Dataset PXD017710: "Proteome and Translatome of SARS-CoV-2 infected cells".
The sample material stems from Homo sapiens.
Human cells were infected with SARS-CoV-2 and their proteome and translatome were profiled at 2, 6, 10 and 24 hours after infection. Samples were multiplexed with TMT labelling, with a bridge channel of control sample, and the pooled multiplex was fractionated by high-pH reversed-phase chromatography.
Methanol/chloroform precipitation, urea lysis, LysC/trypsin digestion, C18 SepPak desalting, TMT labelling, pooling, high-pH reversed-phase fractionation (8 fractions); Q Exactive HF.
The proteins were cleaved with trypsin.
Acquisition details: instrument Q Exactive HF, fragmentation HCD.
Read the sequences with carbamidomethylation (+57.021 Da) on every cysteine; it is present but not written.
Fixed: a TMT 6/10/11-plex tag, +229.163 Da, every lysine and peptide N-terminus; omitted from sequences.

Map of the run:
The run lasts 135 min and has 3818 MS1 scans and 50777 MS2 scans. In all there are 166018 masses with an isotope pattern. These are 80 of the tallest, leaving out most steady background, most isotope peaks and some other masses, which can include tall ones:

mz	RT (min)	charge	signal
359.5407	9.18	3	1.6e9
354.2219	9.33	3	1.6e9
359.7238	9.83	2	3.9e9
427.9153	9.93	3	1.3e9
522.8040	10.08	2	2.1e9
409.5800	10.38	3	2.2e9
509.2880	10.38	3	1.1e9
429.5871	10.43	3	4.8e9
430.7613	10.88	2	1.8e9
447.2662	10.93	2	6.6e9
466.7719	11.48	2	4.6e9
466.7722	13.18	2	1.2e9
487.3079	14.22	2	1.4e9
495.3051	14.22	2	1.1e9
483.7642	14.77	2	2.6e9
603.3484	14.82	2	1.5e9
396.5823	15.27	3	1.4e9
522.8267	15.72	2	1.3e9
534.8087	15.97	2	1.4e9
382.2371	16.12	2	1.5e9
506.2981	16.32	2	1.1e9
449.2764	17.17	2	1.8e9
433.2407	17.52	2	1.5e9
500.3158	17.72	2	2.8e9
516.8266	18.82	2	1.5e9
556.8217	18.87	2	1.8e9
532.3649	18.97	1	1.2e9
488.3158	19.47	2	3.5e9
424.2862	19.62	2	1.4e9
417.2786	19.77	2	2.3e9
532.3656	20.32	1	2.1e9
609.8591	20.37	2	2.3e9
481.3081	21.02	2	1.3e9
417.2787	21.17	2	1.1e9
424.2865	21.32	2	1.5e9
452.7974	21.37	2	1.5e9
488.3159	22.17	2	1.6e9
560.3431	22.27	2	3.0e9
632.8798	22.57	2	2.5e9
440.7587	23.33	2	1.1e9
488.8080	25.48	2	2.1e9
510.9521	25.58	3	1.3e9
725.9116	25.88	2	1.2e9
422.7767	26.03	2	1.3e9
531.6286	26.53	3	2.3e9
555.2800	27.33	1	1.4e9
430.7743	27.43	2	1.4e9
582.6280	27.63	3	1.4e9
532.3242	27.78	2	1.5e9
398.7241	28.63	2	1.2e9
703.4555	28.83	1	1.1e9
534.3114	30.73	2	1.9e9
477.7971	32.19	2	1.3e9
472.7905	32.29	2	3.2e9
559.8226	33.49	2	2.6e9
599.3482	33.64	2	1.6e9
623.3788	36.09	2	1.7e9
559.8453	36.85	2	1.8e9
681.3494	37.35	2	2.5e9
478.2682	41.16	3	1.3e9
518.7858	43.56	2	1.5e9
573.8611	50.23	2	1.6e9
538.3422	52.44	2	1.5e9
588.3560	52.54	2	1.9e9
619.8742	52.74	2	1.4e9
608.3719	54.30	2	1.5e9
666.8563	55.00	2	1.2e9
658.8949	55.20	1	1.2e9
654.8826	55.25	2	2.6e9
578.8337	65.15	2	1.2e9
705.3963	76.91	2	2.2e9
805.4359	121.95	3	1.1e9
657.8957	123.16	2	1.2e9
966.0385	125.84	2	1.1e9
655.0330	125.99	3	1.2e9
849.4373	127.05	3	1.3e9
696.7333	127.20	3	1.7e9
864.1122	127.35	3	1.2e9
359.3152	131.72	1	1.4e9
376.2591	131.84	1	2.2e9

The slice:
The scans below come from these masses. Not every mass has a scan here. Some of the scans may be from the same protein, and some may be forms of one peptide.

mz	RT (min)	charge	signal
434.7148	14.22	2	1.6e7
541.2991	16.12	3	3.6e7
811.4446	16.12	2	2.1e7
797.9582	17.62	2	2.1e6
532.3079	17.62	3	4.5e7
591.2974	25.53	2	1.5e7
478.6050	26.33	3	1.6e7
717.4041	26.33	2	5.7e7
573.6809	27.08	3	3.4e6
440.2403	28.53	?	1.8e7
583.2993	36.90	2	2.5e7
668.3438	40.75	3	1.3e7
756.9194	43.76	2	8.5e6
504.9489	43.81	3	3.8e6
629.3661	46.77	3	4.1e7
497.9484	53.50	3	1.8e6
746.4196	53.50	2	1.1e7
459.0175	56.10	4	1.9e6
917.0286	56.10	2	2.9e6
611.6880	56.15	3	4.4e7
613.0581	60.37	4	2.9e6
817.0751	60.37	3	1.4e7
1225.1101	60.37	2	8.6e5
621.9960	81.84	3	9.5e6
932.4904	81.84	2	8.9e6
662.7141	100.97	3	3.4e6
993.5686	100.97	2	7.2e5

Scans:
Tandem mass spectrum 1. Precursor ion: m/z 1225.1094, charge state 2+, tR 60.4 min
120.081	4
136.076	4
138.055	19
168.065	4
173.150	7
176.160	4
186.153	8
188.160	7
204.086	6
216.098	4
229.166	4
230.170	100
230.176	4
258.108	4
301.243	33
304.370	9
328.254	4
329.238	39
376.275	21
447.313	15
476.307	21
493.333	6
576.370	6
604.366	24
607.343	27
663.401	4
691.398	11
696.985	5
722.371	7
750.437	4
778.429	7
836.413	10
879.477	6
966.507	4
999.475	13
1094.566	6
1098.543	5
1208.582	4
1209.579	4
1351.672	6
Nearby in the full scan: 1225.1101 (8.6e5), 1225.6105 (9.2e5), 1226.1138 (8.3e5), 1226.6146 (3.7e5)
Sequence: VFQSSTSQEQVYNDCAK
Posterior probability: 99%
Fragment annotation: {"230.170": "intact tag", "329.238": "b1", "301.243": "a1", "607.343": "y3", "604.366": "b3", "476.307": "b2", "376.275": "y1", "447.313": "y2", "999.475": "y6", "691.398": "b4", "836.413": "y5", "778.429": "b5", "722.371": "y4", "1351.672": "b10", "576.370": "a3", "1094.566": "b8", "879.477": "b6", "1098.543": "y7", "966.507": "b7", "1209.579": "y8-NH3", "120.081": "F immonium", "136.076": "Y immonium", "258.108": "QE internal", "216.098": "QS internal", "663.401": "a4", "750.437": "a5", "1208.582": "y8-H2O"}

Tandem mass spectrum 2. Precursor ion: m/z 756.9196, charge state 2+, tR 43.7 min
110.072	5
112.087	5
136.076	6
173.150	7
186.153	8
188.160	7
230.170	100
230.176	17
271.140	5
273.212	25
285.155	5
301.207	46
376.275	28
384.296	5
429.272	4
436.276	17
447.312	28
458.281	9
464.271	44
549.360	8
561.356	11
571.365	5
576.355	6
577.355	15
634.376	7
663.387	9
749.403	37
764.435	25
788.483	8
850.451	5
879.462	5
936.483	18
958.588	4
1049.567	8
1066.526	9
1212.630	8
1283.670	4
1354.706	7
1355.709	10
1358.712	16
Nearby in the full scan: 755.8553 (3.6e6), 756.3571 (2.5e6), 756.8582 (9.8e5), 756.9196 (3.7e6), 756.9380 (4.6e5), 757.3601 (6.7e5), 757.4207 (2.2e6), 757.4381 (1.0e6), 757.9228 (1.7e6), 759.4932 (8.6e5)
Sequence: AYLGDTSEAK
Posterior probability: 99%
Fragment annotation: {"230.170": "intact tag", "301.207": "b1", "464.271": "b2", "749.403": "b5", "376.275": "y1", "447.312": "y2", "273.212": "a1", "764.435": "y5", "936.483": "y7", "436.276": "a2", "577.355": "b3", "1066.526": "b8", "663.387": "y4", "1049.567": "y8", "1212.630": "y9", "549.360": "a3", "634.376": "b4", "576.355": "y3", "136.076": "Y immonium", "850.451": "b6", "879.462": "y6"}

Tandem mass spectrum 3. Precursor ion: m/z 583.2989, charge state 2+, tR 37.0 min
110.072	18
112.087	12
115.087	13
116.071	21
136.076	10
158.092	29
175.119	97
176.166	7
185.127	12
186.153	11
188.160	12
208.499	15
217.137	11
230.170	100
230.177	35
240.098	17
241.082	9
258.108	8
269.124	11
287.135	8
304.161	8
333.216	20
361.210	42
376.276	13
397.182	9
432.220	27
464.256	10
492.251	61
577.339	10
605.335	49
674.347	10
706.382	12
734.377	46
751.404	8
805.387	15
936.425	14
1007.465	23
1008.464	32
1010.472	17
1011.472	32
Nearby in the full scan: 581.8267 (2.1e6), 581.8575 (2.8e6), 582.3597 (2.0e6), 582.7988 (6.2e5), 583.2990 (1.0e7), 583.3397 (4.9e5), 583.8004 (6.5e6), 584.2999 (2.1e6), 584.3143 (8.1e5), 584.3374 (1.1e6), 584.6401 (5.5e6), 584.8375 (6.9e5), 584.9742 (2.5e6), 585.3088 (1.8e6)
Sequence: MMLEQER
Posterior probability: 99%
Fragment annotation: {"230.170": "intact tag", "175.119": "y1", "492.251": "b2", "605.335": "b3", "734.377": "b4", "361.210": "b1", "158.092": "y1-NH3", "432.220": "y3", "333.216": "a1", "240.098": "EQ-H2O internal", "805.387": "y6", "112.087": "R-NH3 immonium", "706.382": "a4", "464.256": "a2", "577.339": "a3", "674.347": "y5", "258.108": "EQ internal", "304.161": "y2", "287.135": "y2-NH3"}

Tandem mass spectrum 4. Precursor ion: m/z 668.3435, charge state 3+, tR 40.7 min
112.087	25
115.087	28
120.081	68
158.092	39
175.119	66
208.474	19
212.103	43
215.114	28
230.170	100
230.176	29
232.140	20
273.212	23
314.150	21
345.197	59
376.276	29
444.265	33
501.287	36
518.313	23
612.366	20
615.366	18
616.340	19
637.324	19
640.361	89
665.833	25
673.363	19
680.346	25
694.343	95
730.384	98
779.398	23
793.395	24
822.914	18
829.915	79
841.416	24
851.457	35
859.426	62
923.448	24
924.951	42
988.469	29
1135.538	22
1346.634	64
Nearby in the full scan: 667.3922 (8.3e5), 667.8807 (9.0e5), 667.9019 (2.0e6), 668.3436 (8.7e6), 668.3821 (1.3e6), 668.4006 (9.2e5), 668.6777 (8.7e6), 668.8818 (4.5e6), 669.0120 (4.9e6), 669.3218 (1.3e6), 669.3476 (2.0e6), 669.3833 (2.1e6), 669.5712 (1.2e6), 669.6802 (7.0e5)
Sequence: DVGRPNFEEGGPTSVGR
Posterior probability: 99%
Fragment annotation: {"230.170": "intact tag", "730.384": "y8", "694.343": "b11 2+", "640.361": "b4-NH3", "829.915": "y16 2+", "120.081": "F immonium", "175.119": "y1", "1346.634": "y13", "859.426": "y9", "345.197": "b1", "212.103": "PN internal", "158.092": "y1-NH3", "501.287": "b3", "851.457": "b6-NH3", "444.265": "b2", "988.469": "y10", "215.114": "y2-NH3", "665.833": "b10 2+", "112.087": "R-NH3 immonium", "793.395": "b13 2+", "841.416": "y9-H2O", "1135.538": "y11", "232.140": "y2", "616.340": "y6", "637.324": "b9 2+", "673.363": "y7"}

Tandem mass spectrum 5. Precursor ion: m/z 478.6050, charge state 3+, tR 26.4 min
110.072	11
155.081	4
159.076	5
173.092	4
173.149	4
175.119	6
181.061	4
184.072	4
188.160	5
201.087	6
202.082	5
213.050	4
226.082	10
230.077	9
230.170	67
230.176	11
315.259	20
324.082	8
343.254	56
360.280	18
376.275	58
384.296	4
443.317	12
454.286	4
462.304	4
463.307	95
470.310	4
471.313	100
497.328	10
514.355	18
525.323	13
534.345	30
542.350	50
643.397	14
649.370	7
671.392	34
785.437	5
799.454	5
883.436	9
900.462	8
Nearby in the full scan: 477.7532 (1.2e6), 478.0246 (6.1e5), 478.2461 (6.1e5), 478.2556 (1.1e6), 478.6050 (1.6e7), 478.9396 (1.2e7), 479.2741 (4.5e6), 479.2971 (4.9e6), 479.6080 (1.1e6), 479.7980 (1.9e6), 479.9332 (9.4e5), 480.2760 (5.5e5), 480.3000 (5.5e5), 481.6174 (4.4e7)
Sequence: LQAENDASK
Posterior probability: 99%
Fragment annotation: {"471.313": "b2", "463.307": "y2", "230.170": "intact tag", "376.275": "y1", "343.254": "b1", "542.350": "b3", "671.392": "b4", "534.345": "y3", "315.259": "a1", "514.355": "a3", "643.397": "a4", "525.323": "b3-NH3", "443.317": "a2", "230.077": "ND internal", "883.436": "b6-NH3", "900.462": "b6", "649.370": "y4", "201.087": "AE internal", "785.437": "b5", "202.082": "ND-CO internal", "159.076": "AS internal", "173.092": "AE-CO internal", "454.286": "b2-NH3"}

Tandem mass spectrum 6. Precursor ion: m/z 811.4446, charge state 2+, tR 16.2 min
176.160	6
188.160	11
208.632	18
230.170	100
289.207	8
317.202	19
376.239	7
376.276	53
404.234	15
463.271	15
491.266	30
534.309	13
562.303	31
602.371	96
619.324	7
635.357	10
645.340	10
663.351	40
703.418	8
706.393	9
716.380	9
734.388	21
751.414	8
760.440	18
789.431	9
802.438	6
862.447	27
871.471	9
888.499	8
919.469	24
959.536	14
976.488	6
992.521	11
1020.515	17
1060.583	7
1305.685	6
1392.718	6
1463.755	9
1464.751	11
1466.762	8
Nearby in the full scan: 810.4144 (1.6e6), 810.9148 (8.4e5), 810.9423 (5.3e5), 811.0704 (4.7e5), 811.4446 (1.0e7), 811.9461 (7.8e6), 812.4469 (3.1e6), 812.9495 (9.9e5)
Sequence: SSSATAQGTPEK
Posterior probability: 99%
Fragment annotation: {"230.170": "intact tag", "602.371": "y3", "376.276": "y1", "663.351": "b5", "562.303": "b4", "491.266": "b3", "862.447": "b7", "919.469": "b8", "734.388": "b6", "317.202": "b1", "760.440": "y5", "1020.515": "b9", "404.234": "b2", "463.271": "a3", "959.536": "y7", "534.309": "a4", "992.521": "a9", "645.340": "b5-H2O", "635.357": "a5", "716.380": "b6-H2O", "871.471": "y6-NH3", "706.393": "a6", "289.207": "a1", "703.418": "y4", "888.499": "y6", "376.239": "a2", "1060.583": "y8", "802.438": "precursor-H2O 2+", "1305.685": "y11"}

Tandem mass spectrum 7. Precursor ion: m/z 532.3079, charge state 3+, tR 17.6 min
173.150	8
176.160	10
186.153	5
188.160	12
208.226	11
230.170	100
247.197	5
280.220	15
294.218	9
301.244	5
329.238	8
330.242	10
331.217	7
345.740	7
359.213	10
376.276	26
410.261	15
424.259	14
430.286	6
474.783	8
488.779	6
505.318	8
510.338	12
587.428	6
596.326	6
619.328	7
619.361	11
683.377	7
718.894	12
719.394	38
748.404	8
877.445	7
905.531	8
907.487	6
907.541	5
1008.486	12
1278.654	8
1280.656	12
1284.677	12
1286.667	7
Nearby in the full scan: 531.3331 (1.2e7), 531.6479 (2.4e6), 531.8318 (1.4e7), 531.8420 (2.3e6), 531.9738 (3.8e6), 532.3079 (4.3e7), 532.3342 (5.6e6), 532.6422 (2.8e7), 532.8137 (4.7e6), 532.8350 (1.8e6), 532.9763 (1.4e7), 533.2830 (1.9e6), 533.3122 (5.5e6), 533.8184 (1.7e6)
Sequence: KMEENEK
Posterior probability: 99%
Fragment annotation: {"230.170": "intact tag", "376.276": "y1", "424.259": "b3 2+", "1008.486": "y6", "619.361": "y3", "294.218": "b1 2+", "748.404": "y4", "505.318": "y2", "877.445": "y5", "488.779": "b4 2+", "587.428": "b1"}

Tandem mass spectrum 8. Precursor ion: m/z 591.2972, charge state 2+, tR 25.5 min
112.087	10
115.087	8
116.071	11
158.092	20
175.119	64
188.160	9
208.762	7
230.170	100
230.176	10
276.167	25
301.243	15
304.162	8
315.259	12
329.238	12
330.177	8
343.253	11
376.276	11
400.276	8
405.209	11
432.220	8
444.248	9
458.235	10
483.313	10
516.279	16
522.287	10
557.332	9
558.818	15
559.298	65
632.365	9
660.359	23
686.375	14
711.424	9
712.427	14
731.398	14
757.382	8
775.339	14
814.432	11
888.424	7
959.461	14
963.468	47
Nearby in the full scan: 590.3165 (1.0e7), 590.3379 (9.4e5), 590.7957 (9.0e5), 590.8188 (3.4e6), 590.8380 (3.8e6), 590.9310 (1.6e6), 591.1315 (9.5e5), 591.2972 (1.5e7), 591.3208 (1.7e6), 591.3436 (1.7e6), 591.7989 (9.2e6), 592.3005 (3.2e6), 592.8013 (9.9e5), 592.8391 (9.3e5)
Relative to scan 3, this peptide measures about 16.00 Da heavier. The peaks in common include scan 3's y1, y2 and y3.
Sequence: M(ox)MLEQER
Posterior probability: 55%
Could also be: MM(ox)LEQER (prob. 30%)
Too few site-determining ions to place the modification firmly.
Fragment annotation for the leading candidate: {"230.170": "intact tag", "559.298": "precursor-CH4SO 2+", "175.119": "y1", "158.092": "y1-NH3", "686.375": "b4-CH4SO", "814.432": "b5-CH4SO", "112.087": "R-NH3 immonium", "444.248": "b2-CH4SO", "557.332": "b3-CH4SO", "432.220": "y3", "304.162": "y2"}

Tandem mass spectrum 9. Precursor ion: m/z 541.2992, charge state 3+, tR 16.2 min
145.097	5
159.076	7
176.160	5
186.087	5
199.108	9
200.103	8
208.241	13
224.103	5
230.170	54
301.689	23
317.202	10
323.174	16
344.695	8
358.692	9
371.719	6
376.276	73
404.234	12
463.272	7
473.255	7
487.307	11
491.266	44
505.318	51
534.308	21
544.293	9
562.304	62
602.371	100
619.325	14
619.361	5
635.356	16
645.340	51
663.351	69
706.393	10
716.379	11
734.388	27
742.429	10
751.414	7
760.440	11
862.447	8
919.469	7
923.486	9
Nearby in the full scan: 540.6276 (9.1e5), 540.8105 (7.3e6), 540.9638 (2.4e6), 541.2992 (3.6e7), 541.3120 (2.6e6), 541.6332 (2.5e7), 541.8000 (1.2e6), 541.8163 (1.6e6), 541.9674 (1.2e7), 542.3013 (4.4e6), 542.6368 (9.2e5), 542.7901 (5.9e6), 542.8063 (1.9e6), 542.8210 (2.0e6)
The same neutral mass as scan 6, at another charge and at about the same time. Shared peaks include that scan's b4, b5, b6, b7, b8, y1, y3 and y5.
Sequence: SSSATAQGTPEK
Posterior probability: 99%
Fragment annotation: {"602.371": "y3", "376.276": "y1", "663.351": "b5", "562.304": "b4", "230.170": "intact tag", "645.340": "b5-H2O", "505.318": "y2", "491.266": "b3", "734.388": "b6", "301.689": "y3 2+", "534.308": "a4", "635.356": "a5", "404.234": "b2", "716.379": "b6-H2O", "487.307": "y2-H2O", "760.440": "y5", "742.429": "y5-H2O", "317.202": "b1", "706.393": "a6", "199.108": "TP internal", "544.293": "b4-H2O", "200.103": "AQ internal", "862.447": "b7", "919.469": "b8", "473.255": "b3-H2O", "159.076": "SA internal", "463.272": "a3", "371.719": "y5-H2O 2+", "186.087": "QG internal"}

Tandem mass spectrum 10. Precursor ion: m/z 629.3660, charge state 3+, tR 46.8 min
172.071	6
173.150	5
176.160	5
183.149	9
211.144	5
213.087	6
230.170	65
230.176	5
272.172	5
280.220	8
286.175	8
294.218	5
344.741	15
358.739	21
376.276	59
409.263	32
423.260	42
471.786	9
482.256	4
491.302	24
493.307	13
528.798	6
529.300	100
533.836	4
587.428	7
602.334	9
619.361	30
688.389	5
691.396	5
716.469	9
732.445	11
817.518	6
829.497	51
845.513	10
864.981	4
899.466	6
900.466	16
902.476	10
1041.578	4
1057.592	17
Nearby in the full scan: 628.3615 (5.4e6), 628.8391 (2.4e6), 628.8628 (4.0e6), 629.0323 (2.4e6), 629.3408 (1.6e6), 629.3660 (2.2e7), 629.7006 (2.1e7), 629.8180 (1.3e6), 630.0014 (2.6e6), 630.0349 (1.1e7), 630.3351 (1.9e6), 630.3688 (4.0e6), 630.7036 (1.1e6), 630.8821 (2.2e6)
Sequence: KEEPDPLQDK
Posterior probability: 99%
Fragment annotation: {"529.300": "b5 2+", "230.170": "intact tag", "376.276": "y1", "829.497": "y5", "423.260": "b3 2+", "619.361": "y3", "491.302": "y2", "358.739": "b2 2+", "1057.592": "b5", "732.445": "y4", "845.513": "b3", "183.149": "PL-CO internal", "716.469": "b2", "602.334": "y3-NH3", "471.786": "b4 2+", "587.428": "b1", "213.087": "PD internal", "817.518": "a3", "294.218": "b1 2+", "211.144": "PL internal", "1041.578": "y7"}

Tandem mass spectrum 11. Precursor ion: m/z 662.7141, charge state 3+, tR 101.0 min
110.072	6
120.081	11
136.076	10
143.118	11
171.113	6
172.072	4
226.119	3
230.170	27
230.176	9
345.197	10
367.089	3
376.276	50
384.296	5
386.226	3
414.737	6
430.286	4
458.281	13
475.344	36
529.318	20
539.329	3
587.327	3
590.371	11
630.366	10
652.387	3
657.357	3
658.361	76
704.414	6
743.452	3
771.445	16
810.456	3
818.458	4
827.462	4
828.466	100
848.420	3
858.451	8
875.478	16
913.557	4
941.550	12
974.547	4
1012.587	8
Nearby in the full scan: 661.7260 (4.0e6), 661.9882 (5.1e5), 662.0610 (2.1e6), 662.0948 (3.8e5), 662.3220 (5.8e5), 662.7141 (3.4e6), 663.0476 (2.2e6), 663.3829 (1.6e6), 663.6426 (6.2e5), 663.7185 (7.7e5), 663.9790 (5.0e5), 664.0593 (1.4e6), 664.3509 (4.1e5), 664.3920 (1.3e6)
Sequence: DLAEIGIAVGNNDVK
Posterior probability: 99%
Fragment annotation: {"828.466": "b6", "658.361": "b4", "376.276": "y1", "475.344": "y2", "230.170": "intact tag", "529.318": "b3", "771.445": "b5", "875.478": "y6", "458.281": "b2", "941.550": "b7", "143.118": "IG-CO internal", "590.371": "y3", "345.197": "b1", "630.366": "a4", "1012.587": "b8", "858.451": "y6-NH3", "171.113": "IG internal", "704.414": "y4", "818.458": "y5", "974.547": "y7", "430.286": "a2", "913.557": "a7", "172.072": "GN internal", "810.456": "b6-H2O", "743.452": "a5"}

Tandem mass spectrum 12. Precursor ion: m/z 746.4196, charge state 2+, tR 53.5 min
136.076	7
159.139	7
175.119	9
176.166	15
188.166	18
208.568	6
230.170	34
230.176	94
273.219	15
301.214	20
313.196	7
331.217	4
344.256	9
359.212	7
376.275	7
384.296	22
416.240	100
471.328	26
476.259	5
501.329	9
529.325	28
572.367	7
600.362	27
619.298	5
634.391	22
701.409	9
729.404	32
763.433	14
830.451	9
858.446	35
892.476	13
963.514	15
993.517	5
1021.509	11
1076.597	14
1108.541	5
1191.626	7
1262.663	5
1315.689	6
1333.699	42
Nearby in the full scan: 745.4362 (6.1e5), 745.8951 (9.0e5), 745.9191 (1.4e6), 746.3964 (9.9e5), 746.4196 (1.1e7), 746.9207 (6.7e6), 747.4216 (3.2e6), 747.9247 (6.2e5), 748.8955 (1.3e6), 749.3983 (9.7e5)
Sequence: ADLAECNIK
Posterior probability: 99%
Fragment annotation: {"230.170": "intact tag", "729.404": "b5", "529.325": "b3", "600.362": "b4", "963.514": "y6", "1076.597": "y7", "763.433": "y4", "892.476": "y5", "501.329": "a3", "376.275": "y1", "1191.626": "y8"}

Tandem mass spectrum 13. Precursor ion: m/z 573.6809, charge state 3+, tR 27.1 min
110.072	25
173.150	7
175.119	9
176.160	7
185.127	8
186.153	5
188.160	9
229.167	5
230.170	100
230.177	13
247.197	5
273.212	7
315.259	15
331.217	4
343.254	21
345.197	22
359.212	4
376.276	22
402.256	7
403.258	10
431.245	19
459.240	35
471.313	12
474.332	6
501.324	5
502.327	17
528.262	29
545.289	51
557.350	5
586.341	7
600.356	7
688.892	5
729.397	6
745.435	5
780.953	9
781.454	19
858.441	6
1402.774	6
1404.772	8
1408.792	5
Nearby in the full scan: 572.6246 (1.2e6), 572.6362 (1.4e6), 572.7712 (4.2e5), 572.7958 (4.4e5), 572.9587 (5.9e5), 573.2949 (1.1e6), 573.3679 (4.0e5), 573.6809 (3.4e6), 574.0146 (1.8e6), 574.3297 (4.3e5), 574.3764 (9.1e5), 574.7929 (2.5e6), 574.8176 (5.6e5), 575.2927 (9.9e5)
Sequence: LQEEEQKK
Posterior probability: 99%
Fragment annotation: {"230.170": "intact tag", "376.276": "y1", "343.254": "b1", "315.259": "a1", "471.313": "b2", "600.356": "b3", "729.397": "b4", "858.441": "b5", "688.892": "y7 2+"}

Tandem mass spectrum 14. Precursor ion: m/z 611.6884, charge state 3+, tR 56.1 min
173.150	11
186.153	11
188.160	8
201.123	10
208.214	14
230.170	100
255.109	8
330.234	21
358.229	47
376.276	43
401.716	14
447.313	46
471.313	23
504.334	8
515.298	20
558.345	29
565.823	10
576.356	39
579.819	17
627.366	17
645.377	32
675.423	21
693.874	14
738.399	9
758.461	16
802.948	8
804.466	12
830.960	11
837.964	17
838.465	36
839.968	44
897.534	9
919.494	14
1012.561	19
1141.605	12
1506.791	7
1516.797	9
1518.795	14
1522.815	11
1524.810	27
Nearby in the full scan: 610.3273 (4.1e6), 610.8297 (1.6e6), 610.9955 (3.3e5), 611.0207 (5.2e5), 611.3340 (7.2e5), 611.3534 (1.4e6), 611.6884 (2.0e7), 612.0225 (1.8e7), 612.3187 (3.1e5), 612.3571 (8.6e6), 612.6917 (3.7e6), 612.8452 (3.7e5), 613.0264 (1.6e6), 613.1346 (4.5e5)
Sequence: QISSLRDEVEAK
Posterior probability: 99%
Fragment annotation: {"230.170": "intact tag", "358.229": "b1", "447.313": "y2", "376.276": "y1", "576.356": "y3", "645.377": "b4", "558.345": "b3", "471.313": "b2", "675.423": "y4", "330.234": "a1", "515.298": "b7 2+", "1012.561": "b7-NH3", "627.366": "b4-H2O", "579.819": "b8 2+", "758.461": "b5", "693.874": "b10 2+", "919.494": "y6", "1141.605": "b8-NH3", "804.466": "y5", "201.123": "IS internal", "897.534": "b6-NH3"}

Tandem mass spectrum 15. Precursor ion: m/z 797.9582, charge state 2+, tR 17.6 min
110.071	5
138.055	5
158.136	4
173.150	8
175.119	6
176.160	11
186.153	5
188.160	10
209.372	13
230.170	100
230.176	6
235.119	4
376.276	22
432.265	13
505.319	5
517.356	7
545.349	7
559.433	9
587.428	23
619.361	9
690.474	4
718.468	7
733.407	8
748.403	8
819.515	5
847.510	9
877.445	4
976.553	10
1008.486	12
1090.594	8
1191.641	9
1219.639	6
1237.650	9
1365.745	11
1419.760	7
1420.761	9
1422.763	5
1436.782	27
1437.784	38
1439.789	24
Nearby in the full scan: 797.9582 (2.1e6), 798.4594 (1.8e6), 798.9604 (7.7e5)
Same neutral mass as scan 7, at another charge and at about the same time. The peaks in common include scan 7's b1, y1, y2, y3, y4, y5 and y6.
Sequence: KMEENEK
Posterior probability: 99%
Fragment annotation: {"230.170": "intact tag", "587.428": "b1", "376.276": "y1", "1008.486": "y6", "976.553": "b4", "559.433": "a1", "847.510": "b3", "1191.641": "a6", "619.361": "y3", "1090.594": "b5", "748.403": "y4", "718.468": "b2", "1219.639": "b6", "505.319": "y2", "819.515": "a3", "690.474": "a2", "877.445": "y5"}

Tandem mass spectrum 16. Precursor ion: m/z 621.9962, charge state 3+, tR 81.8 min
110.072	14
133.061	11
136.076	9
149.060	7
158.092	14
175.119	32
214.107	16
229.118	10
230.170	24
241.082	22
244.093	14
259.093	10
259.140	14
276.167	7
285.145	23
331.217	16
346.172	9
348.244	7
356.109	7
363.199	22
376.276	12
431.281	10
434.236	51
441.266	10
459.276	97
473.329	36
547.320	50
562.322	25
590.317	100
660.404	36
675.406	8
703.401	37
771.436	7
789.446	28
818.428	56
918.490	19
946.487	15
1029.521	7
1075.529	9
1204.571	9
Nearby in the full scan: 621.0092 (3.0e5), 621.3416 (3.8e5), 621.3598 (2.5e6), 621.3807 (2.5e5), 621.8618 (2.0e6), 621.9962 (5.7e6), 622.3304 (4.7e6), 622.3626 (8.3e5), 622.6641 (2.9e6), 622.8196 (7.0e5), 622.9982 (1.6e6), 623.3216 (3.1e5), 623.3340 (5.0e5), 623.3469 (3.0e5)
Sequence: TQMLDQEELLASTR
Posterior probability: 99%
Fragment annotation: {"590.317": "b3", "459.276": "b2", "818.428": "b5", "434.236": "y4", "547.320": "y5", "703.401": "b4", "660.404": "y6", "175.119": "y1", "789.446": "y7", "562.322": "a3", "230.170": "intact tag", "363.199": "y3", "241.082": "EE-H2O internal", "918.490": "y8", "331.217": "b1", "946.487": "b6", "158.092": "y1-NH3", "259.140": "y2-NH3", "244.093": "DQ internal", "229.118": "LD internal", "259.093": "EE internal", "441.266": "b2-H2O", "431.281": "a2", "346.172": "y3-NH3", "1204.571": "b8", "1075.529": "b7", "675.406": "a4", "276.167": "y2", "771.436": "y7-H2O", "1029.521": "y9-NH3"}

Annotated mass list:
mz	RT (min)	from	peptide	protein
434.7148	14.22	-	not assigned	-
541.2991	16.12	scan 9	SSSATAQGTPEK	FAM210A
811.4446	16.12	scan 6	SSSATAQGTPEK	FAM210A
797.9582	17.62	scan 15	KMEENEK	KIF5B
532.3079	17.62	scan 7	KMEENEK	KIF5B
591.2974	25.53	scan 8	M(ox)MLEQER (site uncertain)	KIF5B
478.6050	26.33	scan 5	LQAENDASK	KIF5B
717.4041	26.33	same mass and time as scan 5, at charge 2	LQAENDASK	KIF5B
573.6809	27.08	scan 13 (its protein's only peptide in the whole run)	LQEEEQKK	TPX2 (rests on one peptide)
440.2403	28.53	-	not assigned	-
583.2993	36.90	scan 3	MMLEQER	KIF5B
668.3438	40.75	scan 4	DVGRPNFEEGGPTSVGR	GIGYF2
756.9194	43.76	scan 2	AYLGDTSEAK	GIGYF2
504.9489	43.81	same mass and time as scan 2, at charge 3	AYLGDTSEAK	GIGYF2
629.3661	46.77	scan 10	KEEPDPLQDK	FAM210A
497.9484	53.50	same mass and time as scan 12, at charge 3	ADLAECNIK	KIF5B
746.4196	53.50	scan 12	ADLAECNIK	KIF5B
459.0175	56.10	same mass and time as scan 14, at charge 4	QISSLRDEVEAK	KIF5B
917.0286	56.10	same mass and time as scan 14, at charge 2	QISSLRDEVEAK	KIF5B
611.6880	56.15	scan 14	QISSLRDEVEAK	KIF5B
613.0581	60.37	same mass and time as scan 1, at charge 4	VFQSSTSQEQVYNDCAK	KIF5B
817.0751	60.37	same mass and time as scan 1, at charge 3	VFQSSTSQEQVYNDCAK	KIF5B
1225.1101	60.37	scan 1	VFQSSTSQEQVYNDCAK	KIF5B
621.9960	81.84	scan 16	TQMLDQEELLASTR	KIF5B
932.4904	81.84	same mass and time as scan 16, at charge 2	TQMLDQEELLASTR	KIF5B
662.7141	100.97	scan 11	DLAEIGIAVGNNDVK	KIF5B
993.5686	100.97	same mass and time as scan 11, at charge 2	DLAEIGIAVGNNDVK	KIF5B

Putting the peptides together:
- Scans 1, 3, 5, 7, 8, 11, 12, 14, 15 and 16: 8 peptides of Kinesin-1 heavy chain (KIF5B, P33176). These scans cover residues 2-10, 51-67, 451-464, 477-485, 561-575, 621-627, 715-726 and 740-746 of its 963 residues.
- Scans 2 and 4: 2 peptides of GRB10-interacting GYF protein 2 (GIGYF2, Q6Y7W6). These scans cover residues 176-192 and 1176-1185 of its 1299 residues.
- Scans 6, 9 and 10: 2 peptides of Protein FAM210A (FAM210A, Q96ND0). These scans cover residues 97-118 of its 272 residues.